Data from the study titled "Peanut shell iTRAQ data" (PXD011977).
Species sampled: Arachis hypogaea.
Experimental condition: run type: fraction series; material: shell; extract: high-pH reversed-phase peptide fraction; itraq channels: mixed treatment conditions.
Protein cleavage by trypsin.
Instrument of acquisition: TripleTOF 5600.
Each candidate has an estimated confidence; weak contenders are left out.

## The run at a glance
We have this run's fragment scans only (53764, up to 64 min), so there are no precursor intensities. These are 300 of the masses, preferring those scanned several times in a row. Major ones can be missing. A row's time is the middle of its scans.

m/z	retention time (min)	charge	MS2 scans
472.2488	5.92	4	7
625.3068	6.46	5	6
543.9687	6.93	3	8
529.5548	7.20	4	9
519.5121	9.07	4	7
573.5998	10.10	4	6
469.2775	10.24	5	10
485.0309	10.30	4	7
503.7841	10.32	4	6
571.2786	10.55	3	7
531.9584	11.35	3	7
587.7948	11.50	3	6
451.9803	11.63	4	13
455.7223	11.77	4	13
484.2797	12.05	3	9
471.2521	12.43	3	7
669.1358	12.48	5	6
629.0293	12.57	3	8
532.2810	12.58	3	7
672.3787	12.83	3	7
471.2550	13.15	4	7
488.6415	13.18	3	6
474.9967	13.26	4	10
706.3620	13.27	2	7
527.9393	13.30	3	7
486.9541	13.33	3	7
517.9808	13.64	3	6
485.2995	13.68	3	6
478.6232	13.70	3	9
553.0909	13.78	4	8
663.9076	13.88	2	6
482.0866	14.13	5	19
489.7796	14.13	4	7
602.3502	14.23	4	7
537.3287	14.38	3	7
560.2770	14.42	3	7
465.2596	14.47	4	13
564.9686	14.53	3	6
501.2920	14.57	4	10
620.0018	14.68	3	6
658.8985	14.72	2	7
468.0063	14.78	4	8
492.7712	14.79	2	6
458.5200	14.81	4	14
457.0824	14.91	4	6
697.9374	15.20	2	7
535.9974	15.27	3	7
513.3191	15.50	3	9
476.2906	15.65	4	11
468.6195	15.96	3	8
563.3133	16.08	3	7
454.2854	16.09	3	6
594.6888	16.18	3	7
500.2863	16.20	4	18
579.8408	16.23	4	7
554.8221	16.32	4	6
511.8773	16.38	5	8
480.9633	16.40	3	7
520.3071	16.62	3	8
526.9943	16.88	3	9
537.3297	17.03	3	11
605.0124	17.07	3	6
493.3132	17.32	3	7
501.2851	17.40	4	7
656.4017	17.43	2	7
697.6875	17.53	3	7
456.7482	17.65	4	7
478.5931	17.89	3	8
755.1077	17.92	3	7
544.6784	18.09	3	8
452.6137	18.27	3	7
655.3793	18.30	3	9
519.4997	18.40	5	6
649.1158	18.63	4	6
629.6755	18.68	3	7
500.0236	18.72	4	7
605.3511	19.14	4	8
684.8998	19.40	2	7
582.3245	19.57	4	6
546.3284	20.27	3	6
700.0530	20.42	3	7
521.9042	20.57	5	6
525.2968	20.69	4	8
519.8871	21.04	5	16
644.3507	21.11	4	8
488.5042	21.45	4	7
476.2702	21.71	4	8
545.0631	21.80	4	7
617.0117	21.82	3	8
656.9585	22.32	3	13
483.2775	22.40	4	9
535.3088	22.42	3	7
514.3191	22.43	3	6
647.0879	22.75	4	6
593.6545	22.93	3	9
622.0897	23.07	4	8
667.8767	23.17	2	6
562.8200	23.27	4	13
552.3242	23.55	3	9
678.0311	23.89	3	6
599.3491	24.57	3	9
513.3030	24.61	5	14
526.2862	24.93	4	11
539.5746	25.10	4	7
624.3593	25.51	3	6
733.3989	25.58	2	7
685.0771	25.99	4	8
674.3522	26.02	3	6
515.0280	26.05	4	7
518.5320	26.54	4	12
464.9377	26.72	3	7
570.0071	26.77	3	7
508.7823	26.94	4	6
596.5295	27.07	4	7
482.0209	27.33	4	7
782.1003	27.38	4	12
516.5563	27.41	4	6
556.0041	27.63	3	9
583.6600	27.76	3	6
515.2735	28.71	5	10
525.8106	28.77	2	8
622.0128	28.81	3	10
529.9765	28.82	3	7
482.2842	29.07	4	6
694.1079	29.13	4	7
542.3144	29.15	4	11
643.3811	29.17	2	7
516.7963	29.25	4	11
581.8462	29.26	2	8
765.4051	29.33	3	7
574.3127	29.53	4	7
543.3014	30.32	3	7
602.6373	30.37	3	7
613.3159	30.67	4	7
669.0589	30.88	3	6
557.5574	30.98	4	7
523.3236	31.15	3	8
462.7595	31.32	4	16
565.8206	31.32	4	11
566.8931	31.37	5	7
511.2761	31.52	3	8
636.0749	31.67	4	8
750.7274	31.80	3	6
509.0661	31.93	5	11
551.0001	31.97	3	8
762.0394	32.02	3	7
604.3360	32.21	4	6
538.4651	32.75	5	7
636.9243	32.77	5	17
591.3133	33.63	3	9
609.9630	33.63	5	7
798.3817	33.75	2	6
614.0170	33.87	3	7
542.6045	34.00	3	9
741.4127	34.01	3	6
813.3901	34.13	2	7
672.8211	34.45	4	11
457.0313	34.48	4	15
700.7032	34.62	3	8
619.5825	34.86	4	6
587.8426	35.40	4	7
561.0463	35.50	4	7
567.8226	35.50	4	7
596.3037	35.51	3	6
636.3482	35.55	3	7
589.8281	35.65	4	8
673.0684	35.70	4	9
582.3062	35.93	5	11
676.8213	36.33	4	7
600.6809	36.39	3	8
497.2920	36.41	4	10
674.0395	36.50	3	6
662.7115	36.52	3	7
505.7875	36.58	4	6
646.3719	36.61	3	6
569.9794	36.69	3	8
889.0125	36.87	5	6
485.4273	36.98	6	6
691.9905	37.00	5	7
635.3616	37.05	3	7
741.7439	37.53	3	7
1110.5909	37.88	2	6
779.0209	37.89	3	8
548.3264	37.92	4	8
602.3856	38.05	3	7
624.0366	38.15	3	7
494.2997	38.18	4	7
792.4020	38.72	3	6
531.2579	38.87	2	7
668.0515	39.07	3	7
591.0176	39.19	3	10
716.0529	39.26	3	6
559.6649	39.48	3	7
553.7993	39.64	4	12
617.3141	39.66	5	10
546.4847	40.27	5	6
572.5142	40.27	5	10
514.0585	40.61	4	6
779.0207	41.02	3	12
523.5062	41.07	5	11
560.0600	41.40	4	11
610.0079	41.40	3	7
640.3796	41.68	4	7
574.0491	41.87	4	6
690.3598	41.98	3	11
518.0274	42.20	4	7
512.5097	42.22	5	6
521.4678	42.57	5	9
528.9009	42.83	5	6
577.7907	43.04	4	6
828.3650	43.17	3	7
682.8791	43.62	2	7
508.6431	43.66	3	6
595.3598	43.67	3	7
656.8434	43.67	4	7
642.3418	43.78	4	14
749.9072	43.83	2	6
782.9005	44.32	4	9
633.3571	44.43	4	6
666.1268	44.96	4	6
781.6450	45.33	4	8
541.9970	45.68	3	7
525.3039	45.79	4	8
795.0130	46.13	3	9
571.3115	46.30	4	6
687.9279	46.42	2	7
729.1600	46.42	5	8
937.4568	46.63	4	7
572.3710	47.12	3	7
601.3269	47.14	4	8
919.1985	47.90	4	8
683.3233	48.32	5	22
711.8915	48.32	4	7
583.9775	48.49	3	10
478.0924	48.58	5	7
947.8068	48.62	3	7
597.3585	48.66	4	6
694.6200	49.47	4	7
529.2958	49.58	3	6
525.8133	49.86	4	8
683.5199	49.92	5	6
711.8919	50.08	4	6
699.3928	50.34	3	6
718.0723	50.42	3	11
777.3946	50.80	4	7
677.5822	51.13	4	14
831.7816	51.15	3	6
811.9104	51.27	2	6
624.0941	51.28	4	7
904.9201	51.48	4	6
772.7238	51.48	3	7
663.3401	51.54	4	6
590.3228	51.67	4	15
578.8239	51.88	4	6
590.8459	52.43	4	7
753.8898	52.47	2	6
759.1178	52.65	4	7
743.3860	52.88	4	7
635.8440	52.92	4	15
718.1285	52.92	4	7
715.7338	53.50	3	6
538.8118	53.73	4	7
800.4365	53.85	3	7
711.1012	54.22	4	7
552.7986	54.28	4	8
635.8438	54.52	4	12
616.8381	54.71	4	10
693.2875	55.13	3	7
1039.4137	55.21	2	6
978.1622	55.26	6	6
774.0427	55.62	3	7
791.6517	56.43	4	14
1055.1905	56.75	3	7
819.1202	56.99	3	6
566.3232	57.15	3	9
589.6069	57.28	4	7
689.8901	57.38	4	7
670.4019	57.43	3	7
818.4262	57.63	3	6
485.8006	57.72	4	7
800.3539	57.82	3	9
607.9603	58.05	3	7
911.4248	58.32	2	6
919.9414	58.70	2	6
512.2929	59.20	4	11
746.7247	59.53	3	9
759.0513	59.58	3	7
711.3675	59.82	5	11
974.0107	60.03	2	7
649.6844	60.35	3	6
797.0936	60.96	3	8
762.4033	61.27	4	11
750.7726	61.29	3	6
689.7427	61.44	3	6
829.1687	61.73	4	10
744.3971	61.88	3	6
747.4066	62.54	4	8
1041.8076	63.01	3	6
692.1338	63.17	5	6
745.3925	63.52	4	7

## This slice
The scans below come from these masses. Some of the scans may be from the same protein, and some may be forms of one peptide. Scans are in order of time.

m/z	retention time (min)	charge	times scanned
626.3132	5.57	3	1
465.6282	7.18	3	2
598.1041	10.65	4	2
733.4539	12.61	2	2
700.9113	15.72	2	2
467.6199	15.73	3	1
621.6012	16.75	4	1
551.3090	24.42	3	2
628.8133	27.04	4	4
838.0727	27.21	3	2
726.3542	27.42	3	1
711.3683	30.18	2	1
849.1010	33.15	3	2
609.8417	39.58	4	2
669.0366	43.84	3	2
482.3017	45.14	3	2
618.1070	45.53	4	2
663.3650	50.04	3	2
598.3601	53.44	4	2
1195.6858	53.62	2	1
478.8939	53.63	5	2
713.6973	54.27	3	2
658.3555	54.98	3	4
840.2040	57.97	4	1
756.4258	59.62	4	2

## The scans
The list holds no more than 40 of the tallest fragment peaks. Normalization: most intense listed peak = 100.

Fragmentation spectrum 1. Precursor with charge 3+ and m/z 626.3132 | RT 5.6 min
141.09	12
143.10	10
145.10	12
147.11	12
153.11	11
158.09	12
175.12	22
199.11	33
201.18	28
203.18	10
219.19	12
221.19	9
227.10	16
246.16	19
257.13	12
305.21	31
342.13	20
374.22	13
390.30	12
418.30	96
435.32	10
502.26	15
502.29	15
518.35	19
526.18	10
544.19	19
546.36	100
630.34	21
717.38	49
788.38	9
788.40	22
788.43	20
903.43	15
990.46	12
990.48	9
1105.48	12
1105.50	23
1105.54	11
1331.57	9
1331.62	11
Best candidate: (+304.21)-LQPEDSDASQQQAR
Certainty: confident, 99%
Ions assigned:
141.09	12	?
143.10	10	?
145.10	12	?
147.11	12	?
153.11	11	?
158.09	12	y1-NH3
175.12	22	y1
199.11	33	?
201.18	28	?
203.18	10	?
219.19	12	?
221.19	9	?
227.10	16	?
246.16	19	y2
257.13	12	int(QQ)
305.21	31	?
342.13	20	int(PED)
374.22	13	y3
390.30	12	a1
418.30	96	b1
435.32	10	?
502.26	15	y4
502.29	15	?
518.35	19	a2
526.18	10	?
544.19	19	?
546.36	100	b2
630.34	21	y5
717.38	49	y6
788.38	9	?
788.40	22	y7
788.43	20	?
903.43	15	y8
990.46	12	y9
990.48	9	?
1105.48	12	y10
1105.50	23	?
1105.54	11	?
1331.57	9	y12
1331.62	11	?

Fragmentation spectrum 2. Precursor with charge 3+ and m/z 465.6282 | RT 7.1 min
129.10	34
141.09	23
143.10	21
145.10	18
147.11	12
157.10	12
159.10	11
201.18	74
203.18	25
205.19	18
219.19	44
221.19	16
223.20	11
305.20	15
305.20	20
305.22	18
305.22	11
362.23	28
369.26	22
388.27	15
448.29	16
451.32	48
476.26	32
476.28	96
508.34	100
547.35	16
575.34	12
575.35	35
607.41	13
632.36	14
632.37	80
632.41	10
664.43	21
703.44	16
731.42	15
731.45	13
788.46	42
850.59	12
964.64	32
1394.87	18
Best candidate: (+304.21)-GNVGVGVGK(+304.21)
Certainty: confident, 99%
Ions assigned:
129.10	34	?
141.09	23	?
143.10	21	?
145.10	18	?
147.11	12	?
157.10	12	int(VG)
159.10	11	?
201.18	74	?
203.18	25	?
205.19	18	?
219.19	44	?
221.19	16	?
223.20	11	?
305.20	15	?
305.20	20	?
305.22	18	?
305.22	11	?
362.23	28	b1
369.26	22	?
388.27	15	?
448.29	16	a2
451.32	48	y1
476.26	32	?
476.28	96	b2
508.34	100	y2
547.35	16	a3
575.34	12	?
575.35	35	b3
607.41	13	y3
632.36	14	?
632.37	80	b4
632.41	10	?
664.43	21	y4
703.44	16	a5
731.42	15	?
731.45	13	b5
788.46	42	b6
850.59	12	?
964.64	32	?
1394.87	18	parent

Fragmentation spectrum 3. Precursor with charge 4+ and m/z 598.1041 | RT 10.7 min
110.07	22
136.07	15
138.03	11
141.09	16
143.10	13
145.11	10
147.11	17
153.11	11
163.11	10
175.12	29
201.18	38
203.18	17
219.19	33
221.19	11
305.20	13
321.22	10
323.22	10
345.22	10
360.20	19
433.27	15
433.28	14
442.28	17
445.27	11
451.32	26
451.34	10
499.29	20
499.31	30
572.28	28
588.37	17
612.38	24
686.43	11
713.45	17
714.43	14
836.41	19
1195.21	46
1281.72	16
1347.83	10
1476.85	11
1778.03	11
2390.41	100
Best candidate: (+304.21)-VREPK(+304.21)EETVTLGPAVR
Certainty: fairly confident, 90%
Ions assigned:
110.07	22	?
136.07	15	?
138.03	11	?
141.09	16	?
143.10	13	?
145.11	10	?
147.11	17	?
153.11	11	?
163.11	10	?
175.12	29	y1
201.18	38	?
203.18	17	?
219.19	33	?
221.19	11	?
305.20	13	?
321.22	10	?
323.22	10	?
345.22	10	y3
360.20	19	?
433.27	15	?
433.28	14	?
442.28	17	y4
445.27	11	?
451.32	26	?
451.34	10	?
499.29	20	y5
499.31	30	?
572.28	28	?
588.37	17	?
612.38	24	y6
686.43	11	?
713.45	17	?
714.43	14	?
836.41	19	?
1195.21	46	parent²⁺
1281.72	16	?
1347.83	10	b6
1476.85	11	b7
1778.03	11	b10
2390.41	100	?

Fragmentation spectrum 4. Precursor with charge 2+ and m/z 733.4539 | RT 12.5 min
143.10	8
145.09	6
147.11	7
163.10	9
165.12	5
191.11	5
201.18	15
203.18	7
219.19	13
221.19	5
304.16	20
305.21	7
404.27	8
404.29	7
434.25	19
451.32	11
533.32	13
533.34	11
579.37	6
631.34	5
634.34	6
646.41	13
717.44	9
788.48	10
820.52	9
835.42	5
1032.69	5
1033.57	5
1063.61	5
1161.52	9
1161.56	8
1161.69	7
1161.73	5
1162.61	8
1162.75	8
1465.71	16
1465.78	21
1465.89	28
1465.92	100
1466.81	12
Best candidate: (+304.21)-EVIAAVQK(+304.21)
Certainty: confident, 99%
Ions assigned:
143.10	8	?
145.09	6	?
147.11	7	?
163.10	9	?
165.12	5	?
191.11	5	?
201.18	15	?
203.18	7	?
219.19	13	?
221.19	5	?
304.16	20	?
305.21	7	?
404.27	8	?
404.29	7	?
434.25	19	b1
451.32	11	y1
533.32	13	b2
533.34	11	?
579.37	6	y2
631.34	5	?
634.34	6	?
646.41	13	b3
717.44	9	b4
788.48	10	b5
820.52	9	y5
835.42	5	?
1032.69	5	y7
1033.57	5	?
1063.61	5	?
1161.52	9	?
1161.56	8	?
1161.69	7	?
1161.73	5	?
1162.61	8	?
1162.75	8	?
1465.71	16	?
1465.78	21	?
1465.89	28	?
1465.92	100	parent
1466.81	12	?

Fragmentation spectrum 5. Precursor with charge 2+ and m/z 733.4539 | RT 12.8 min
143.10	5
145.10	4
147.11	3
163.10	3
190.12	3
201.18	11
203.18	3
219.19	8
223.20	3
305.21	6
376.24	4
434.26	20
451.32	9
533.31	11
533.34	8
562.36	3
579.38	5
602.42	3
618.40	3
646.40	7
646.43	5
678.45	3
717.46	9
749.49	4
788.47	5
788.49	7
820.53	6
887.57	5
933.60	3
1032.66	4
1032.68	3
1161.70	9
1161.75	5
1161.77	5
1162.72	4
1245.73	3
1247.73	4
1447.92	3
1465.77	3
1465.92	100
The same precursor as scan 4 and at about the same time. The peaks in common include scan 4's b2, b3, b4, b5, y1, y2, y5 and y7.
Best candidate: (+304.21)-EVIAAVQK(+304.21)
Certainty: confident, 99%
Ions assigned:
143.10	5	?
145.10	4	?
147.11	3	?
163.10	3	?
190.12	3	?
201.18	11	?
203.18	3	?
219.19	8	?
223.20	3	?
305.21	6	?
376.24	4	?
434.26	20	b1
451.32	9	y1
533.31	11	b2
533.34	8	?
562.36	3	y2-NH3
579.38	5	y2
602.42	3	?
618.40	3	a3
646.40	7	b3
646.43	5	?
678.45	3	y3
717.46	9	b4
749.49	4	y4
788.47	5	?
788.49	7	b5
820.53	6	y5
887.57	5	?
933.60	3	y6
1032.66	4	?
1032.68	3	y7
1161.70	9	?
1161.75	5	?
1161.77	5	?
1162.72	4	?
1245.73	3	?
1247.73	4	?
1447.92	3	?
1465.77	3	?
1465.92	100	?

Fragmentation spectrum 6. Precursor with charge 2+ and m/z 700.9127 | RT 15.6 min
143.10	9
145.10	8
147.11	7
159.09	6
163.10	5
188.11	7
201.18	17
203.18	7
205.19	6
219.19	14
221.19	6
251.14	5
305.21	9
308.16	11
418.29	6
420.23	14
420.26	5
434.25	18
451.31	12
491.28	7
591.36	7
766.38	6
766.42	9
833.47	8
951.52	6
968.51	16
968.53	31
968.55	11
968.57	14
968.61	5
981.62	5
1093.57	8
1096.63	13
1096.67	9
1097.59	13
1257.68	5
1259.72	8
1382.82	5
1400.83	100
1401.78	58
Best candidate: (+304.21)-DAFQLAK(+304.21)
Certainty: fairly confident, 90%
Ions assigned:
143.10	9	?
145.10	8	?
147.11	7	?
159.09	6	?
163.10	5	?
188.11	7	?
201.18	17	?
203.18	7	?
205.19	6	?
219.19	14	?
221.19	6	?
251.14	5	?
305.21	9	?
308.16	11	?
418.29	6	?
420.23	14	b1
420.26	5	?
434.25	18	?
451.31	12	y1
491.28	7	b2
591.36	7	?
766.38	6	?
766.42	9	?
833.47	8	?
951.52	6	?
968.51	16	?
968.53	31	?
968.55	11	?
968.57	14	?
968.61	5	?
981.62	5	y6
1093.57	8	?
1096.63	13	?
1096.67	9	?
1097.59	13	?
1257.68	5	?
1259.72	8	?
1382.82	5	?
1400.83	100	parent
1401.78	58	?

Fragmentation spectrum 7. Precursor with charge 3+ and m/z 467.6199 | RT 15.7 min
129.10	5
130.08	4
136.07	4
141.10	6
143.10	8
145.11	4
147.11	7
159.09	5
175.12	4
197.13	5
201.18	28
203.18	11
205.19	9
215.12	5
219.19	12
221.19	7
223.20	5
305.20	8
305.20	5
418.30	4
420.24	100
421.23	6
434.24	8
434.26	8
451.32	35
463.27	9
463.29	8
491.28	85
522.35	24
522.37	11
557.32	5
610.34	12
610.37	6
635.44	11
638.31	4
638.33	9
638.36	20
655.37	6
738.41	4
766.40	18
The same neutral mass as scan 6, at another charge and at about the same time. Recurring here: scan 6's b1, b2 and y1.
Best candidate: (+304.21)-DAFQLAK(+304.21)
Certainty: confident, 99%
Ions assigned:
129.10	5	?
130.08	4	?
136.07	4	?
141.10	6	?
143.10	8	?
145.11	4	?
147.11	7	?
159.09	5	?
175.12	4	?
197.13	5	?
201.18	28	?
203.18	11	?
205.19	9	?
215.12	5	?
219.19	12	?
221.19	7	?
223.20	5	?
305.20	8	?
305.20	5	?
418.30	4	?
420.24	100	b1
421.23	6	?
434.24	8	?
434.26	8	?
451.32	35	y1
463.27	9	?
463.29	8	?
491.28	85	b2
522.35	24	y2
522.37	11	?
557.32	5	?
610.34	12	a3
610.37	6	?
635.44	11	y3
638.31	4	?
638.33	9	?
638.36	20	?
655.37	6	?
738.41	4	a4
766.40	18	b4

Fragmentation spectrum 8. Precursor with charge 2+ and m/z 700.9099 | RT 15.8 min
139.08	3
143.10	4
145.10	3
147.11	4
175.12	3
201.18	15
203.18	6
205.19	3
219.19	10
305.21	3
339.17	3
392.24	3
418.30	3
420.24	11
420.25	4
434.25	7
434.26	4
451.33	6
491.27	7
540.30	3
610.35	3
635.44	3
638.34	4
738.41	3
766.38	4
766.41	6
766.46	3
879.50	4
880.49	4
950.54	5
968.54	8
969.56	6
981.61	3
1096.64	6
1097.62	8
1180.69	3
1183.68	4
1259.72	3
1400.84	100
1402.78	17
The same precursor as scan 6 and at about the same time. Recurring here: that scan's b1, b2 and y6.
Best candidate: (+304.21)-DAFQLAK(+304.21)
Certainty: confident, 99%
Ions assigned:
139.08	3	?
143.10	4	?
145.10	3	?
147.11	4	?
175.12	3	?
201.18	15	?
203.18	6	?
205.19	3	?
219.19	10	?
305.21	3	tag ion
339.17	3	?
392.24	3	a1
418.30	3	?
420.24	11	b1
420.25	4	?
434.25	7	?
434.26	4	?
451.33	6	?
491.27	7	b2
540.30	3	?
610.35	3	a3
635.44	3	y3
638.34	4	b3
738.41	3	a4
766.38	4	?
766.41	6	b4
766.46	3	?
879.50	4	b5
880.49	4	?
950.54	5	b6
968.54	8	?
969.56	6	?
981.61	3	y6
1096.64	6	?
1097.62	8	?
1180.69	3	?
1183.68	4	?
1259.72	3	?
1400.84	100	parent
1402.78	17	?

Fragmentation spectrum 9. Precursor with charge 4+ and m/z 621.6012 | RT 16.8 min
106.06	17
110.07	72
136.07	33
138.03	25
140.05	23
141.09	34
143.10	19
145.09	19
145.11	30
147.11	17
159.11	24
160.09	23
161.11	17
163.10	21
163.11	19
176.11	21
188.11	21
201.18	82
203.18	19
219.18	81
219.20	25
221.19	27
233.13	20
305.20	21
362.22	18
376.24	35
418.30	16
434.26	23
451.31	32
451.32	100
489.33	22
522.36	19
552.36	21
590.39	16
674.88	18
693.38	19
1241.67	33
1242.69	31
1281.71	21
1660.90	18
Best candidate: (+304.21)-IEEELVTGLSRVSWEK(+304.21)
Certainty: tentative, 60%
Ions assigned:
106.06	17	?
110.07	72	?
136.07	33	?
138.03	25	?
140.05	23	?
141.09	34	?
143.10	19	?
145.09	19	?
145.11	30	?
147.11	17	?
159.11	24	?
160.09	23	?
161.11	17	?
163.10	21	?
163.11	19	?
176.11	21	?
188.11	21	?
201.18	82	?
203.18	19	?
219.18	81	?
219.20	25	?
221.19	27	?
233.13	20	?
305.20	21	?
362.22	18	?
376.24	35	?
418.30	16	b1
434.26	23	?
451.31	32	?
451.32	100	y1
489.33	22	?
522.36	19	?
552.36	21	?
590.39	16	?
674.88	18	y9-NH3²⁺
693.38	19	?
1241.67	33	?
1242.69	31	?
1281.71	21	?
1660.90	18	?

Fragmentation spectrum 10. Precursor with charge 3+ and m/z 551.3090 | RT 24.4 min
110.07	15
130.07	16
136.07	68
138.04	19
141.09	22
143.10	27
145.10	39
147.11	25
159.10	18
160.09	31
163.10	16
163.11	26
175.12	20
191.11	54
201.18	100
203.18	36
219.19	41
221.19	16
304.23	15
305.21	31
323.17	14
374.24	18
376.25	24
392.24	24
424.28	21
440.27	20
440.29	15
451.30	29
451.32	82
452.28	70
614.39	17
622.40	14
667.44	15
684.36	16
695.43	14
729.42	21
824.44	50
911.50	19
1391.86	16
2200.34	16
Best candidate: (+304.21)-FLGSDVDYK(+304.21)
Certainty: confident, 99%
Ions assigned:
110.07	15	?
130.07	16	?
136.07	68	imm. Y
138.04	19	?
141.09	22	?
143.10	27	?
145.10	39	?
147.11	25	?
159.10	18	?
160.09	31	?
163.10	16	?
163.11	26	?
175.12	20	?
191.11	54	?
201.18	100	?
203.18	36	?
219.19	41	?
221.19	16	?
304.23	15	?
305.21	31	?
323.17	14	?
374.24	18	?
376.25	24	?
392.24	24	?
424.28	21	a1
440.27	20	?
440.29	15	?
451.30	29	?
451.32	82	y1
452.28	70	b1
614.39	17	y2
622.40	14	b3
667.44	15	?
684.36	16	?
695.43	14	?
729.42	21	y3
824.44	50	b5
911.50	19	?
1391.86	16	?
2200.34	16	?

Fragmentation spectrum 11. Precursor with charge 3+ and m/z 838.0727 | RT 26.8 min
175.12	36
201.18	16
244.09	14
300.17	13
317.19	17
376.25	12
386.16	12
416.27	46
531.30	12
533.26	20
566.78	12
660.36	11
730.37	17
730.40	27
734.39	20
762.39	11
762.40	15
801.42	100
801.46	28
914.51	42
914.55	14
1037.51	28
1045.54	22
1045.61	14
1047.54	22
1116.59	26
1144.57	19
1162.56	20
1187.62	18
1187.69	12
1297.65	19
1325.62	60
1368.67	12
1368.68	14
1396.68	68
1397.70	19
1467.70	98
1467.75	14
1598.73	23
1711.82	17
Best candidate: (+304.21)-ADRDESSPYAAMLAAQDVAAR
Certainty: confident, 99%
Ions assigned:
175.12	36	y1
201.18	16	?
244.09	14	int(QD)
300.17	13	y3-NH3
317.19	17	y3
376.25	12	b1
386.16	12	?
416.27	46	y4
531.30	12	?
533.26	20	b7²⁺
566.78	12	?
660.36	11	?
730.37	17	?
730.40	27	y7
734.39	20	?
762.39	11	?
762.40	15	b4
801.42	100	y8
801.46	28	?
914.51	42	y9
914.55	14	?
1037.51	28	?
1045.54	22	y10
1045.61	14	?
1047.54	22	?
1116.59	26	y11
1144.57	19	b8-H2O
1162.56	20	b8
1187.62	18	y12
1187.69	12	?
1297.65	19	?
1325.62	60	b9
1368.67	12	a10
1368.68	14	?
1396.68	68	b10
1397.70	19	?
1467.70	98	b11
1467.75	14	?
1598.73	23	b12
1711.82	17	b13

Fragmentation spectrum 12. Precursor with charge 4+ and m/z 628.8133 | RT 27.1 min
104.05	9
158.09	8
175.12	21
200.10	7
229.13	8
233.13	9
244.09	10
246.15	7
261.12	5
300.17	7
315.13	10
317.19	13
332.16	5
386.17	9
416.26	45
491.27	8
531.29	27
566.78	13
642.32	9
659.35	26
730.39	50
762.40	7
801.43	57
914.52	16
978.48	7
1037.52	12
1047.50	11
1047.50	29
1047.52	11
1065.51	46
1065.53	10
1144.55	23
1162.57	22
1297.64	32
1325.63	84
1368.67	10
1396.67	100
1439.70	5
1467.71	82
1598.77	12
The same neutral mass as scan 11, at another charge and at about the same time. Recurring here: that scan's b10, b11, y1, y3, y4, y7, y8 and y9.
Best candidate: (+304.21)-ADRDESSPYAAMLAAQDVAAR
Certainty: confident, 99%
Ions assigned:
104.05	9	imm. M
158.09	8	y1-NH3
175.12	21	y1
200.10	7	?
229.13	8	y2-NH3
233.13	9	?
244.09	10	?
246.15	7	y2
261.12	5	int(PY)
300.17	7	y3-NH3
315.13	10	int(AQD)
317.19	13	y3
332.16	5	?
386.17	9	int(AAQD)
416.26	45	y4
491.27	8	b2
531.29	27	y5
566.78	13	?
642.32	9	y6-NH3
659.35	26	y6
730.39	50	y7
762.40	7	b4
801.43	57	y8
914.52	16	y9
978.48	7	b6
1037.52	12	a7
1047.50	11	?
1047.50	29	b7-H2O
1047.52	11	?
1065.51	46	b7
1065.53	10	?
1144.55	23	b8-H2O
1162.57	22	b8
1297.64	32	a9
1325.63	84	b9
1368.67	10	a10
1396.67	100	b10
1439.70	5	?
1467.71	82	b11
1598.77	12	b12

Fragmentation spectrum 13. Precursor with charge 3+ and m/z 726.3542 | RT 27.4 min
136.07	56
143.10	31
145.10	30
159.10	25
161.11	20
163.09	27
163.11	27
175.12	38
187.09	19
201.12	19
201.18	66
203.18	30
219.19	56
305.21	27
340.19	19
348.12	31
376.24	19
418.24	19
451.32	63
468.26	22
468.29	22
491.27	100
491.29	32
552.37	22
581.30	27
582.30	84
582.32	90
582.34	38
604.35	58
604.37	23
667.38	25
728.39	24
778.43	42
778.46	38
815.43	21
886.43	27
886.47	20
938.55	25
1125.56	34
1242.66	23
Best candidate: (+304.21)-ADLPSQEDMGTFYTAAR
Certainty: fairly confident, 90%
Ions assigned:
136.07	56	imm. Y
143.10	31	?
145.10	30	?
159.10	25	y3²⁺
161.11	20	?
163.09	27	?
163.11	27	?
175.12	38	?
187.09	19	?
201.12	19	?
201.18	66	?
203.18	30	?
219.19	56	?
305.21	27	?
340.19	19	?
348.12	31	?
376.24	19	?
418.24	19	y4
451.32	63	?
468.26	22	?
468.29	22	?
491.27	100	b2
491.29	32	?
552.37	22	?
581.30	27	y5
582.30	84	?
582.32	90	?
582.34	38	?
604.35	58	b3
604.37	23	?
667.38	25	?
728.39	24	y6
778.43	42	?
778.46	38	?
815.43	21	?
886.43	27	y8
886.47	20	?
938.55	25	?
1125.56	34	?
1242.66	23	?

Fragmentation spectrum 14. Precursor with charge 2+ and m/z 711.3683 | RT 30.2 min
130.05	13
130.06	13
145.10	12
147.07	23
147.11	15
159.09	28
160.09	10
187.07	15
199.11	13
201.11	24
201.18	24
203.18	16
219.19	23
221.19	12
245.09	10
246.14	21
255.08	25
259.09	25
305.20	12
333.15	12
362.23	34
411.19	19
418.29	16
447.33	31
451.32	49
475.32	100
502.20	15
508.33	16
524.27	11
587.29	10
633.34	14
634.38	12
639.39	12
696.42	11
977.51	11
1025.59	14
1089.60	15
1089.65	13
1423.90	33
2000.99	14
Best candidate: (+304.21)-GIPM(+15.99)EQLWQ
Certainty: confident, 98%
Ions assigned:
130.05	13	y1-NH3
130.06	13	?
145.10	12	?
147.07	23	y1
147.11	15	?
159.09	28	imm. W
160.09	10	?
187.07	15	?
199.11	13	?
201.11	24	?
201.18	24	?
203.18	16	?
219.19	23	?
221.19	12	?
245.09	10	?
246.14	21	?
255.08	25	?
259.09	25	?
305.20	12	?
333.15	12	y2
362.23	34	b1
411.19	19	?
418.29	16	?
447.33	31	a2
451.32	49	?
475.32	100	b2
502.20	15	?
508.33	16	?
524.27	11	?
587.29	10	?
633.34	14	?
634.38	12	?
639.39	12	?
696.42	11	?
977.51	11	?
1025.59	14	?
1089.60	15	b7
1089.65	13	?
1423.90	33	?
2000.99	14	?

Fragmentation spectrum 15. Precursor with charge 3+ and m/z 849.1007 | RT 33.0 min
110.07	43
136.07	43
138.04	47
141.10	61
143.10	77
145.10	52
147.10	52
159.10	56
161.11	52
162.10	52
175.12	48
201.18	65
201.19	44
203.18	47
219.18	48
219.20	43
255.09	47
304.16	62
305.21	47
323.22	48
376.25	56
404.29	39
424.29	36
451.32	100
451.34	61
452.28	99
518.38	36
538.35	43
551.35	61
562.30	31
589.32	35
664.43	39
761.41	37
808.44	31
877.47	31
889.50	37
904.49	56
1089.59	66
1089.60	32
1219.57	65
Best candidate: no peptide assigned

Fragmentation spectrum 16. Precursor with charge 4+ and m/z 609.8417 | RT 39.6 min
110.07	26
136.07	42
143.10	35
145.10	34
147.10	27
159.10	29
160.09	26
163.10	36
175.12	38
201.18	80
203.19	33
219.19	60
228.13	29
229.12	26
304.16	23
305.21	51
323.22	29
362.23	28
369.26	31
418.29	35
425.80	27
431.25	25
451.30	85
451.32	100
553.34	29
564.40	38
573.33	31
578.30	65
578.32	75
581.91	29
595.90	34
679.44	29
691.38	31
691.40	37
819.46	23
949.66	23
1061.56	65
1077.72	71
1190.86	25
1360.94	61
Best candidate: (+304.21)-GSELQNQLNLVQEDLK(+304.21)
Certainty: confident, 99%
Ions assigned:
110.07	26	?
136.07	42	?
143.10	35	?
145.10	34	?
147.10	27	?
159.10	29	?
160.09	26	?
163.10	36	?
175.12	38	?
201.18	80	?
203.19	33	?
219.19	60	?
228.13	29	?
229.12	26	?
304.16	23	?
305.21	51	?
323.22	29	?
362.23	28	b1
369.26	31	?
418.29	35	?
425.80	27	?
431.25	25	b2-H2O
451.30	85	?
451.32	100	y1
553.34	29	?
564.40	38	y2
573.33	31	?
578.30	65	b3
578.32	75	?
581.91	29	?
595.90	34	?
679.44	29	y3
691.38	31	?
691.40	37	b4
819.46	23	b5
949.66	23	?
1061.56	65	b7
1077.72	71	?
1190.86	25	?
1360.94	61	?

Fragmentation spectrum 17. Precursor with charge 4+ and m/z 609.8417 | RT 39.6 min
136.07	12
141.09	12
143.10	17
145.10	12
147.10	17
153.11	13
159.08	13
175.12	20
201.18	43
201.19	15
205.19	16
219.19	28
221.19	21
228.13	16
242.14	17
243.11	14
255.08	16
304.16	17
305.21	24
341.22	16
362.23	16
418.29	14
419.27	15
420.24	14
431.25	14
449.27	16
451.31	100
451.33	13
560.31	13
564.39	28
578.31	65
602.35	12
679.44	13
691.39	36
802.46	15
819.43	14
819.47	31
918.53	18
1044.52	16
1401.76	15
The same precursor as scan 16 and at about the same time. Recurring here: that scan's b1, b3, b4, y1 and y3.
Best candidate: (+304.21)-GSELQNQLNLVQEDLK(+304.21)
Certainty: fairly confident, 90%
Ions assigned:
136.07	12	?
141.09	12	?
143.10	17	?
145.10	12	?
147.10	17	?
153.11	13	?
159.08	13	?
175.12	20	?
201.18	43	?
201.19	15	?
205.19	16	?
219.19	28	?
221.19	21	?
228.13	16	?
242.14	17	?
243.11	14	?
255.08	16	?
304.16	17	?
305.21	24	?
341.22	16	int(LNL)
362.23	16	b1
418.29	14	?
419.27	15	?
420.24	14	?
431.25	14	b2-H2O
449.27	16	b2
451.31	100	y1
451.33	13	?
560.31	13	?
564.39	28	?
578.31	65	b3
602.35	12	?
679.44	13	y3
691.39	36	b4
802.46	15	?
819.43	14	?
819.47	31	?
918.53	18	y5-H2O
1044.52	16	b7-NH3
1401.76	15	b10

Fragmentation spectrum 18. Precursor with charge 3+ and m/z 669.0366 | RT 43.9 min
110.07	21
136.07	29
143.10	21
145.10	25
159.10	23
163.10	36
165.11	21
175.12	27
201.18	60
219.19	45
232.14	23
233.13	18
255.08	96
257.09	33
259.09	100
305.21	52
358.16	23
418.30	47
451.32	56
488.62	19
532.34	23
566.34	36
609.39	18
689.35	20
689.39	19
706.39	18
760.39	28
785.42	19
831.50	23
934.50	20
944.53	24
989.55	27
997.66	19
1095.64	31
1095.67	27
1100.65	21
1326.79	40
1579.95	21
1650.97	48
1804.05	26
Best candidate: unknown

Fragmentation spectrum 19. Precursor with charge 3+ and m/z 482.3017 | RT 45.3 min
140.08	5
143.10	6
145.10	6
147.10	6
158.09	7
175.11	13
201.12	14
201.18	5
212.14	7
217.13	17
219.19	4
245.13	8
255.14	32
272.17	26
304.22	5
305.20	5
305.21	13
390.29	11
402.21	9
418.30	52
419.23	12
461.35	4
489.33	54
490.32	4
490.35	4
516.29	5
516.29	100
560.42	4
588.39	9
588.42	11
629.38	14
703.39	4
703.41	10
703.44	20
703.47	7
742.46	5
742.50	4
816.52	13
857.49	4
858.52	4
Best candidate: (+304.21)-LAVNLIPFPR via the M+1 peak
Certainty: fairly confident, 90%
Also possible: (+304.21)-LERLLRGQR (doubtful, 5%)
Ions assigned for the leading candidate:
140.08	5	?
143.10	6	?
145.10	6	?
147.10	6	?
158.09	7	?
175.11	13	?
201.12	14	?
201.18	5	?
212.14	7	?
217.13	17	?
219.19	4	?
245.13	8	?
255.14	32	y2-NH3
272.17	26	y2
304.22	5	?
305.20	5	?
305.21	13	tag ion
390.29	11	a1
402.21	9	y3-NH3
418.30	52	b1
419.23	12	y3
461.35	4	?
489.33	54	b2
490.32	4	?
490.35	4	?
516.29	5	?
516.29	100	y4
560.42	4	?
588.39	9	?
588.42	11	?
629.38	14	y5
703.39	4	?
703.41	10	?
703.44	20	?
703.47	7	?
742.46	5	y6
742.50	4	?
816.52	13	?
857.49	4	?
858.52	4	?

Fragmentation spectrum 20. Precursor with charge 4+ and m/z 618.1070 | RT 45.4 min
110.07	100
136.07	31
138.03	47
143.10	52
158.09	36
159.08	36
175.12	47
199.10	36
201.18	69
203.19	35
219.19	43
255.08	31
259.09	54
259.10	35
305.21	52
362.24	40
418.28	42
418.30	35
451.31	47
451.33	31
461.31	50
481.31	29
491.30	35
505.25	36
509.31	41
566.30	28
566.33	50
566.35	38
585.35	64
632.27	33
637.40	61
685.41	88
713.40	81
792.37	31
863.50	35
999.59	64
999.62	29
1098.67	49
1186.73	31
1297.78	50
Best candidate: (+304.21)-ARPLQEVAQLIGDHWK(+304.21)
Certainty: fairly confident, 90%
Ions assigned:
110.07	100	?
136.07	31	?
138.03	47	?
143.10	52	?
158.09	36	?
159.08	36	?
175.12	47	?
199.10	36	?
201.18	69	?
203.19	35	?
219.19	43	?
255.08	31	?
259.09	54	?
259.10	35	?
305.21	52	?
362.24	40	?
418.28	42	?
418.30	35	?
451.31	47	?
451.33	31	y1
461.31	50	?
481.31	29	?
491.30	35	b6-H2O²⁺
505.25	36	?
509.31	41	?
566.30	28	?
566.33	50	?
566.35	38	?
585.35	64	b8²⁺
632.27	33	?
637.40	61	y2
685.41	88	?
713.40	81	?
792.37	31	?
863.50	35	?
999.59	64	b6
999.62	29	?
1098.67	49	b7
1186.73	31	?
1297.78	50	b9

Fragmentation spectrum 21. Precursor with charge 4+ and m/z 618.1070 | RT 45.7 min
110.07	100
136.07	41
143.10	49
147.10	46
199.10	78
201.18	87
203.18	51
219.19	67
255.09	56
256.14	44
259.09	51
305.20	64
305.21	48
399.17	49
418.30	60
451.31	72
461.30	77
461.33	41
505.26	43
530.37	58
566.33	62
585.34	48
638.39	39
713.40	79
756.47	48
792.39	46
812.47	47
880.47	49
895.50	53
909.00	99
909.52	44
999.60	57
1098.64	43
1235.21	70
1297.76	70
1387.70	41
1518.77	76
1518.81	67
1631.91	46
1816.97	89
Best candidate: (+304.21)-ARPLQEVAQLIGDHWK(+304.21)
Certainty: fairly confident, 90%
Ions assigned:
110.07	100	?
136.07	41	?
143.10	49	?
147.10	46	?
199.10	78	?
201.18	87	?
203.18	51	?
219.19	67	?
255.09	56	?
256.14	44	?
259.09	51	?
305.20	64	?
305.21	48	tag ion
399.17	49	?
418.30	60	?
451.31	72	y1
461.30	77	?
461.33	41	?
505.26	43	?
530.37	58	?
566.33	62	?
585.34	48	?
638.39	39	?
713.40	79	?
756.47	48	?
792.39	46	?
812.47	47	?
880.47	49	?
895.50	53	?
909.00	99	?
909.52	44	?
999.60	57	b6
1098.64	43	b7
1235.21	70	parent²⁺
1297.76	70	b9
1387.70	41	?
1518.77	76	?
1518.81	67	?
1631.91	46	?
1816.97	89	?
Another precursor seems to contribute: (+304.21)-GFGFVTFASEQAMR/3 at m/z 617.98, with y4 505.26, b3 566.33, b4 713.40, b5 812.47

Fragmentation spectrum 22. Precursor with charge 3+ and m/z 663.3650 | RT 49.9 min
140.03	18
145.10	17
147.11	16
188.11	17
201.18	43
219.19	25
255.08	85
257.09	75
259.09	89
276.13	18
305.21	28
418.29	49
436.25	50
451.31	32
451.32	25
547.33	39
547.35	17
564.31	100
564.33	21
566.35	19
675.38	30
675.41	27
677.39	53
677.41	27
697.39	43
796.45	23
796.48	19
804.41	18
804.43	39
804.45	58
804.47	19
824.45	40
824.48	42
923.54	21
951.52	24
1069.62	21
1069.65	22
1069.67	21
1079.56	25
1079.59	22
Best candidate: (+304.21)-LEQEFQLVMDK(+304.21)
Certainty: confident, 99%
Ions assigned:
140.03	18	?
145.10	17	?
147.11	16	?
188.11	17	?
201.18	43	?
219.19	25	?
255.08	85	?
257.09	75	?
259.09	89	?
276.13	18	?
305.21	28	?
418.29	49	b1
436.25	50	?
451.31	32	?
451.32	25	y1
547.33	39	b2
547.35	17	?
564.31	100	?
564.33	21	?
566.35	19	y2
675.38	30	?
675.41	27	b3
677.39	53	?
677.41	27	?
697.39	43	y3
796.45	23	y4
796.48	19	?
804.41	18	?
804.43	39	?
804.45	58	b4
804.47	19	?
824.45	40	?
824.48	42	?
923.54	21	?
951.52	24	b5
1069.62	21	?
1069.65	22	?
1069.67	21	?
1079.56	25	b6
1079.59	22	?

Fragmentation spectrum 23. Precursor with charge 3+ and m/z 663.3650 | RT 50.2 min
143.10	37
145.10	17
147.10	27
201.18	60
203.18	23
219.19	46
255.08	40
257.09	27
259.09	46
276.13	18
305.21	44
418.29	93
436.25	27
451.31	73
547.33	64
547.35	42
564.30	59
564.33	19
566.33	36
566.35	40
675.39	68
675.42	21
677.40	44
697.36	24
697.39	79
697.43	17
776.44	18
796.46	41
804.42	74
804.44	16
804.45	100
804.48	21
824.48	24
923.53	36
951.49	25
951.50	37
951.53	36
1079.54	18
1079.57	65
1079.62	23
The same precursor as scan 22 and at about the same time. The peaks in common include that scan's b2, b4, b5, b6, y1, y2, y3 and y4.
Best candidate: (+304.21)-LEQEFQLVMDK(+304.21)
Certainty: confident, 99%
Ions assigned:
143.10	37	?
145.10	17	?
147.10	27	?
201.18	60	?
203.18	23	?
219.19	46	?
255.08	40	?
257.09	27	?
259.09	46	?
276.13	18	?
305.21	44	?
418.29	93	b1
436.25	27	?
451.31	73	y1
547.33	64	b2
547.35	42	?
564.30	59	?
564.33	19	?
566.33	36	?
566.35	40	y2
675.39	68	b3
675.42	21	?
677.40	44	?
697.36	24	?
697.39	79	y3
697.43	17	?
776.44	18	a4
796.46	41	y4
804.42	74	?
804.44	16	b4
804.45	100	?
804.48	21	?
824.48	24	?
923.53	36	?
951.49	25	?
951.50	37	b5
951.53	36	?
1079.54	18	?
1079.57	65	b6
1079.62	23	?

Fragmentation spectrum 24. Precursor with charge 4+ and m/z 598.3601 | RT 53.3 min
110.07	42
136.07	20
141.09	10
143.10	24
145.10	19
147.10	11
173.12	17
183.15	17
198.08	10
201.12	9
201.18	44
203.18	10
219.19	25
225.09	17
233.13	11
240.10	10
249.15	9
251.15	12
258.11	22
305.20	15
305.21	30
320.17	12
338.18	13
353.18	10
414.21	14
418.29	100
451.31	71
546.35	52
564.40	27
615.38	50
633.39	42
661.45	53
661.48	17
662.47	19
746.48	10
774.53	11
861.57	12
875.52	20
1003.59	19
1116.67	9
Best candidate: (+304.21)-IQSLEQIYLHSLPIK(+304.21)
Certainty: confident, 99%
Ions assigned:
110.07	42	?
136.07	20	?
141.09	10	?
143.10	24	?
145.10	19	?
147.10	11	?
173.12	17	?
183.15	17	?
198.08	10	?
201.12	9	?
201.18	44	?
203.18	10	?
219.19	25	?
225.09	17	?
233.13	11	?
240.10	10	int(EQ-H2O)
249.15	9	?
251.15	12	?
258.11	22	int(EQ)
305.20	15	?
305.21	30	?
320.17	12	int(LHS-H2O)
338.18	13	int(LHS)
353.18	10	?
414.21	14	int(YLH)
418.29	100	b1
451.31	71	y1
546.35	52	b2
564.40	27	y2
615.38	50	b3-H2O
633.39	42	b3
661.45	53	y3
661.48	17	?
662.47	19	?
746.48	10	b4
774.53	11	y4
861.57	12	y5
875.52	20	b5
1003.59	19	b6
1116.67	9	b7

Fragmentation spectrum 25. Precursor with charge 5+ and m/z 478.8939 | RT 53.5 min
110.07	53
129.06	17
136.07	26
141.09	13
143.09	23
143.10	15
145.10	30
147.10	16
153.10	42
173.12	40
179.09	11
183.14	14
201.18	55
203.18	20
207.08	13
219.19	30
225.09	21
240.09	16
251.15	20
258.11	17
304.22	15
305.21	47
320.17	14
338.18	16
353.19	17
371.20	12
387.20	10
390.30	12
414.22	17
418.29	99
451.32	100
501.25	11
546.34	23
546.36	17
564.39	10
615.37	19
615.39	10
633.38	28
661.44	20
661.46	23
The same neutral mass as scan 24, at another charge and at about the same time. The peaks in common include that scan's b1, b2, b3, y1, y2 and y3.
Best candidate: (+304.21)-IQSLEQIYLHSLPIK(+304.21)
Certainty: fairly confident, 90%
Ions assigned:
110.07	53	?
129.06	17	?
136.07	26	?
141.09	13	?
143.09	23	?
143.10	15	?
145.10	30	?
147.10	16	?
153.10	42	?
173.12	40	?
179.09	11	?
183.14	14	?
201.18	55	?
203.18	20	?
207.08	13	?
219.19	30	?
225.09	21	?
240.09	16	?
251.15	20	?
258.11	17	?
304.22	15	?
305.21	47	?
320.17	14	?
338.18	16	?
353.19	17	?
371.20	12	?
387.20	10	?
390.30	12	a1
414.22	17	?
418.29	99	b1
451.32	100	y1
501.25	11	?
546.34	23	?
546.36	17	b2
564.39	10	y2
615.37	19	b3-H2O
615.39	10	?
633.38	28	b3
661.44	20	?
661.46	23	y3

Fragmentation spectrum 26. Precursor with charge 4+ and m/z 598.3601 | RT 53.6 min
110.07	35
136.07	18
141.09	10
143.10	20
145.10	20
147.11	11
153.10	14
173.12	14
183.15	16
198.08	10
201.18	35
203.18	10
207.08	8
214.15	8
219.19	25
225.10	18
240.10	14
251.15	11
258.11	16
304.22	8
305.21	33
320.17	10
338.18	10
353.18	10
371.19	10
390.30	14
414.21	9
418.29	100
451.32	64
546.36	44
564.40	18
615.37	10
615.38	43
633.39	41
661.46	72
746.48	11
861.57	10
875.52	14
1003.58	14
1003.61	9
The same precursor as scan 24 and at about the same time. The peaks in common include scan 24's b3, b4, b5, b6, y1, y2, y3 and y5.
Best candidate: (+304.21)-IQSLEQIYLHSLPIK(+304.21)
Certainty: confident, 99%
Ions assigned:
110.07	35	?
136.07	18	?
141.09	10	?
143.10	20	?
145.10	20	?
147.11	11	?
153.10	14	?
173.12	14	?
183.15	16	?
198.08	10	?
201.18	35	?
203.18	10	?
207.08	8	?
214.15	8	?
219.19	25	?
225.10	18	?
240.10	14	?
251.15	11	?
258.11	16	?
304.22	8	?
305.21	33	?
320.17	10	int(LHS-H2O)
338.18	10	int(LHS)
353.18	10	?
371.19	10	int(LEQ)
390.30	14	a1
414.21	9	?
418.29	100	b1
451.32	64	y1
546.36	44	b2
564.40	18	y2
615.37	10	?
615.38	43	b3-H2O
633.39	41	b3
661.46	72	y3
746.48	11	b4
861.57	10	y5
875.52	14	b5
1003.58	14	b6
1003.61	9	?

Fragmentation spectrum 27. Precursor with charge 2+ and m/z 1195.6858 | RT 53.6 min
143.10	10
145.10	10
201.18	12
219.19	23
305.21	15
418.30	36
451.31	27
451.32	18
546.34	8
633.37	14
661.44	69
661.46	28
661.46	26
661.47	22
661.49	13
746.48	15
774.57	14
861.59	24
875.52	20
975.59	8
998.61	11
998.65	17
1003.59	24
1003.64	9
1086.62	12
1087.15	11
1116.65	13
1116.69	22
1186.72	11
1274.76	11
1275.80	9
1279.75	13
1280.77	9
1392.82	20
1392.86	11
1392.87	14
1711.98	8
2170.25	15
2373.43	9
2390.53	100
The same neutral mass as scan 24, in a different charge state and at about the same time. Recurring here: that scan's b1, b4, b5, b6, b7, y1, y3 and y5.
Best candidate: (+304.21)-IQSLEQIYLHSLPIK(+304.21)
Certainty: confident, 99%
Ions assigned:
143.10	10	?
145.10	10	?
201.18	12	?
219.19	23	?
305.21	15	?
418.30	36	b1
451.31	27	?
451.32	18	y1
546.34	8	?
633.37	14	?
661.44	69	?
661.46	28	y3
661.46	26	?
661.47	22	?
661.49	13	?
746.48	15	b4
774.57	14	?
861.59	24	y5
875.52	20	b5
975.59	8	?
998.61	11	?
998.65	17	y6
1003.59	24	b6
1003.64	9	?
1086.62	12	?
1087.15	11	?
1116.65	13	b7
1116.69	22	?
1186.72	11	parent-H2O²⁺
1274.76	11	y8
1275.80	9	?
1279.75	13	b8
1280.77	9	?
1392.82	20	b9
1392.86	11	?
1392.87	14	?
1711.98	8	b12-H2O
2170.25	15	?
2373.43	9	?
2390.53	100	?

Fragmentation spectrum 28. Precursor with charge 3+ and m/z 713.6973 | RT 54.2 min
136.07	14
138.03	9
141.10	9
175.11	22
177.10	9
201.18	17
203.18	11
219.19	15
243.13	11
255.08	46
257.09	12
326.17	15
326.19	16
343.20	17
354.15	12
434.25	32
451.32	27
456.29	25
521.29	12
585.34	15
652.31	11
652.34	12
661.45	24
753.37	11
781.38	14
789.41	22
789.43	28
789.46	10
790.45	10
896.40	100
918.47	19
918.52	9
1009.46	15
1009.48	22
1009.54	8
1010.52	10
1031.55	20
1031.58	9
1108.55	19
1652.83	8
Best candidate: (+304.21)-ESMEDIVLEGFEIPAR
Certainty: confident, 99%
Ions assigned:
136.07	14	?
138.03	9	?
141.10	9	?
175.11	22	?
177.10	9	?
201.18	17	?
203.18	11	?
219.19	15	?
243.13	11	int(LE)
255.08	46	?
257.09	12	?
326.17	15	?
326.19	16	y3-NH3
343.20	17	y3
354.15	12	?
434.25	32	b1
451.32	27	?
456.29	25	y4
521.29	12	b2
585.34	15	y5
652.31	11	?
652.34	12	?
661.45	24	?
753.37	11	a4
781.38	14	b4
789.41	22	?
789.43	28	y7
789.46	10	?
790.45	10	?
896.40	100	b5
918.47	19	y8
918.52	9	?
1009.46	15	?
1009.48	22	b6
1009.54	8	?
1010.52	10	?
1031.55	20	y9
1031.58	9	?
1108.55	19	b7
1652.83	8	?

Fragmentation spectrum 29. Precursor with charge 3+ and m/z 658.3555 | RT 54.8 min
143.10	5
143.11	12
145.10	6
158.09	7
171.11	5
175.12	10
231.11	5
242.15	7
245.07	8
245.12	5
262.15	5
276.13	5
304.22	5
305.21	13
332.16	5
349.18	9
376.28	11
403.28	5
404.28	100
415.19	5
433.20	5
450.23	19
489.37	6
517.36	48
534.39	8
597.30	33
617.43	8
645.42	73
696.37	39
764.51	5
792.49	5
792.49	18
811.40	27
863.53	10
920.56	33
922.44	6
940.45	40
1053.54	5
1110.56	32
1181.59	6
Best candidate: (+304.21)-VLQFAGIEDVFTSSR
Certainty: confident, 99%
Ions assigned:
143.10	5	?
143.11	12	?
145.10	6	?
158.09	7	?
171.11	5	?
175.12	10	y1
231.11	5	?
242.15	7	?
245.07	8	?
245.12	5	y2-NH3
262.15	5	y2
276.13	5	?
304.22	5	?
305.21	13	?
332.16	5	y3-NH3
349.18	9	y3
376.28	11	a1
403.28	5	?
404.28	100	b1
415.19	5	?
433.20	5	y4-NH3
450.23	19	y4
489.37	6	a2
517.36	48	b2
534.39	8	?
597.30	33	y5
617.43	8	a3
645.42	73	b3
696.37	39	y6
764.51	5	?
792.49	5	?
792.49	18	b4
811.40	27	y7
863.53	10	b5
920.56	33	b6
922.44	6	y8-H2O
940.45	40	y8
1053.54	5	y9
1110.56	32	y10
1181.59	6	y11

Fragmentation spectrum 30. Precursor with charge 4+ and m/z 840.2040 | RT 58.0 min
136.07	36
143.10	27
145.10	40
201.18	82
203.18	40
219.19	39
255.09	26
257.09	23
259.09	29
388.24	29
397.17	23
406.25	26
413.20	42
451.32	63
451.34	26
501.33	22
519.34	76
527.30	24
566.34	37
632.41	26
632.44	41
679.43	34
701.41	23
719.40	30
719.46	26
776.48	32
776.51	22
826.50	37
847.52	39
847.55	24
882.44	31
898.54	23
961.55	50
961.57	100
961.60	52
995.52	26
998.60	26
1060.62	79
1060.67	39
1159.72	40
Best candidate: (+304.21)-TLLSGANVVYNGNPLSDLNLTAFLDK(+304.21)
Certainty: confident, 99%
Ions assigned:
136.07	36	?
143.10	27	?
145.10	40	?
201.18	82	?
203.18	40	?
219.19	39	?
255.09	26	?
257.09	23	?
259.09	29	?
388.24	29	?
397.17	23	?
406.25	26	?
413.20	42	int(PLSD)
451.32	63	y1
451.34	26	?
501.33	22	b2-H2O
519.34	76	b2
527.30	24	?
566.34	37	y2
632.41	26	?
632.44	41	?
679.43	34	y3
701.41	23	?
719.40	30	?
719.46	26	b4
776.48	32	b5
776.51	22	?
826.50	37	y4
847.52	39	b6
847.55	24	?
882.44	31	?
898.54	23	?
961.55	50	y15²⁺
961.57	100	b7
961.60	52	?
995.52	26	?
998.60	26	y6
1060.62	79	b8
1060.67	39	?
1159.72	40	b9

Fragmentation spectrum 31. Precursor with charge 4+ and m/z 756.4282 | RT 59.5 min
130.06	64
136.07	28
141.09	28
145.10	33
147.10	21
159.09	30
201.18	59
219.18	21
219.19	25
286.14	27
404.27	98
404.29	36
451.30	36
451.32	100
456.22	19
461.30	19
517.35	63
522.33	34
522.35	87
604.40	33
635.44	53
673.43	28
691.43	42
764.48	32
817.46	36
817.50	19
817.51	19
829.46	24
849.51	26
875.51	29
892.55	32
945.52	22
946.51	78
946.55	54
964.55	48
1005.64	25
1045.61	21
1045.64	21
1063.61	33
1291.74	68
Best candidate: (+304.21)-VLSSWSVLDIGTGN(+0.98)GLLLQELAK(+304.21)
Certainty: leaning, 65%
Also possible: (+304.21)-VLSSWSVLDIGTGNGLLLQELAK(+304.21) via the M+1 peak (doubtful, 15%); (+304.21)-VLSSWSVIDIGTGNGLLLQELAK(+304.21) via the M+1 peak (doubtful, 15%)
Ions assigned for the leading candidate:
130.06	64	?
136.07	28	?
141.09	28	?
145.10	33	?
147.10	21	?
159.09	30	?
201.18	59	?
219.18	21	?
219.19	25	?
286.14	27	int(DIG)
404.27	98	b1
404.29	36	?
451.30	36	?
451.32	100	y1
456.22	19	?
461.30	19	?
517.35	63	?
522.33	34	?
522.35	87	y2
604.40	33	b3
635.44	53	y3
673.43	28	?
691.43	42	b4
764.48	32	y4
817.46	36	?
817.50	19	?
817.51	19	?
829.46	24	?
849.51	26	?
875.51	29	y5-NH3
892.55	32	y5
945.52	22	?
946.51	78	b6-H2O
946.55	54	?
964.55	48	b6
1005.64	25	y6
1045.61	21	b7-H2O
1045.64	21	?
1063.61	33	b7
1291.74	68	b9

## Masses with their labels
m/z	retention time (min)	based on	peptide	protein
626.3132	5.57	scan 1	(+304.21)-LQPEDSDASQQQAR	Protein-lysine N-methyltransferase Ahy_B04g071885 (A0A444ZLW1)
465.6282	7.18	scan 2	(+304.21)-GNVGVGVGK(+304.21)	Small ribosomal subunit protein uS5c (A0A444WYM2)
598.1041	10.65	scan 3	(+304.21)-VREPK(+304.21)EETVTLGPAVR	40S ribosomal protein S14 (A0A444YJM4)
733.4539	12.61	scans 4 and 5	(+304.21)-EVIAAVQK(+304.21)	Small ribosomal subunit protein uS5c (A0A444WYM2)
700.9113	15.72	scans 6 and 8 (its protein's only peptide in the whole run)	(+304.21)-DAFQLAK(+304.21)	AAA+ ATPase domain-containing protein (A0A444YJW3) (rests on one peptide)
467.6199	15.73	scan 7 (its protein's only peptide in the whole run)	(+304.21)-DAFQLAK(+304.21)	AAA+ ATPase domain-containing protein (A0A444YJW3) (rests on one peptide)
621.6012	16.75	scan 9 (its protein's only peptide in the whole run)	(+304.21)-IEEELVTGLSRVSWEK(+304.21) (uncertain)	DUF676 domain-containing protein (A0A445EEL7), if the peptide is right (rests on one peptide)
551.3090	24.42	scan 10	(+304.21)-FLGSDVDYK(+304.21)	Uncharacterized protein (A0A445DWN4)
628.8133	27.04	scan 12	(+304.21)-ADRDESSPYAAMLAAQDVAAR	40S ribosomal protein S14 (A0A444YJM4)
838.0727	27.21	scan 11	(+304.21)-ADRDESSPYAAMLAAQDVAAR	40S ribosomal protein S14 (A0A444YJM4)
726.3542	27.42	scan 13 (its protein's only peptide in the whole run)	(+304.21)-ADLPSQEDMGTFYTAAR	Tyrosinase copper-binding domain-containing protein (A0A445DCG3) (rests on one peptide)
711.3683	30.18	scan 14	(+304.21)-GIPM(+15.99)EQLWQ	Small ribosomal subunit protein uS5c (A0A444WYM2)
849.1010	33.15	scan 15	unassigned	-
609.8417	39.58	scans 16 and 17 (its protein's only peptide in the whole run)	(+304.21)-GSELQNQLNLVQEDLK(+304.21)	WEB family protein (A0A445A763) (rests on one peptide)
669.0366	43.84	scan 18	unassigned	-
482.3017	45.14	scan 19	(+304.21)-LAVNLIPFPR via the M+1 peak	Tubulin beta chain (A0A444XW61)
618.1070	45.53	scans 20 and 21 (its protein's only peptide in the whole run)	(+304.21)-ARPLQEVAQLIGDHWK(+304.21)	Glutamate--tRNA ligase, chloroplastic/mitochondrial (A0A445EIM3) (rests on one peptide)
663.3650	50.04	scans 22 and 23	(+304.21)-LEQEFQLVMDK(+304.21)	Protein-lysine N-methyltransferase Ahy_B04g071885 (A0A444ZLW1)
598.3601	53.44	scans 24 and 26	(+304.21)-IQSLEQIYLHSLPIK(+304.21)	Small ribosomal subunit protein uS5 (A0A445E7V8)
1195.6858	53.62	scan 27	(+304.21)-IQSLEQIYLHSLPIK(+304.21)	Small ribosomal subunit protein uS5 (A0A445E7V8)
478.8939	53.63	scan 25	(+304.21)-IQSLEQIYLHSLPIK(+304.21)	Small ribosomal subunit protein uS5 (A0A445E7V8)
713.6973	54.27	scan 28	(+304.21)-ESMEDIVLEGFEIPAR	Uncharacterized protein (A0A445DWN4)
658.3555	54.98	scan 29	(+304.21)-VLQFAGIEDVFTSSR	Small ribosomal subunit protein uS5 (A0A445E7V8)
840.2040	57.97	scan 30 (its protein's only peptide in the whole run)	(+304.21)-TLLSGANVVYNGNPLSDLNLTAFLDK(+304.21)	CCAAT/enhancer-binding protein zeta (A0A6B9V9F3) (rests on one peptide)
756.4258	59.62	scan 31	(+304.21)-VLSSWSVLDIGTGN(+0.98)GLLLQELAK(+304.21) (I or L uncertain)	Protein-lysine N-methyltransferase Ahy_B04g071885 (A0A444ZLW1)

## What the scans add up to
- Scans 1, 22, 23 and 31: 3 peptides of Protein-lysine N-methyltransferase Ahy_B04g071885 (Ahy_B04g071885, A0A444ZLW1). These scans cover residues 6-19, 158-180 and 252-262 of its 369 residues.
- Scans 2, 4, 5 and 14: 3 peptides of Small ribosomal subunit protein uS5c (Ahy_B10g101078, A0A444WYM2). These scans cover residues 182-190, 193-200 and 297-305 of its 305 residues.
- Scans 3, 11 and 12: 2 peptides of 40S ribosomal protein S14 (Ahy_A03g010432, A0A444YJM4). These scans cover residues 6-21 and 63-83 of its 150 residues.
- Scans 10 and 28: 2 peptides of Uncharacterized protein (Ahy_A03g013991, A0A445DWN4). These scans cover residues 511-526 and 554-562 of its 637 residues.
- Scans 24, 25, 26, 27 and 29: 2 peptides of Small ribosomal subunit protein uS5 (Ahy_A02g005645, A0A445E7V8). These scans cover residues 59-73 and 197-211 of its 274 residues.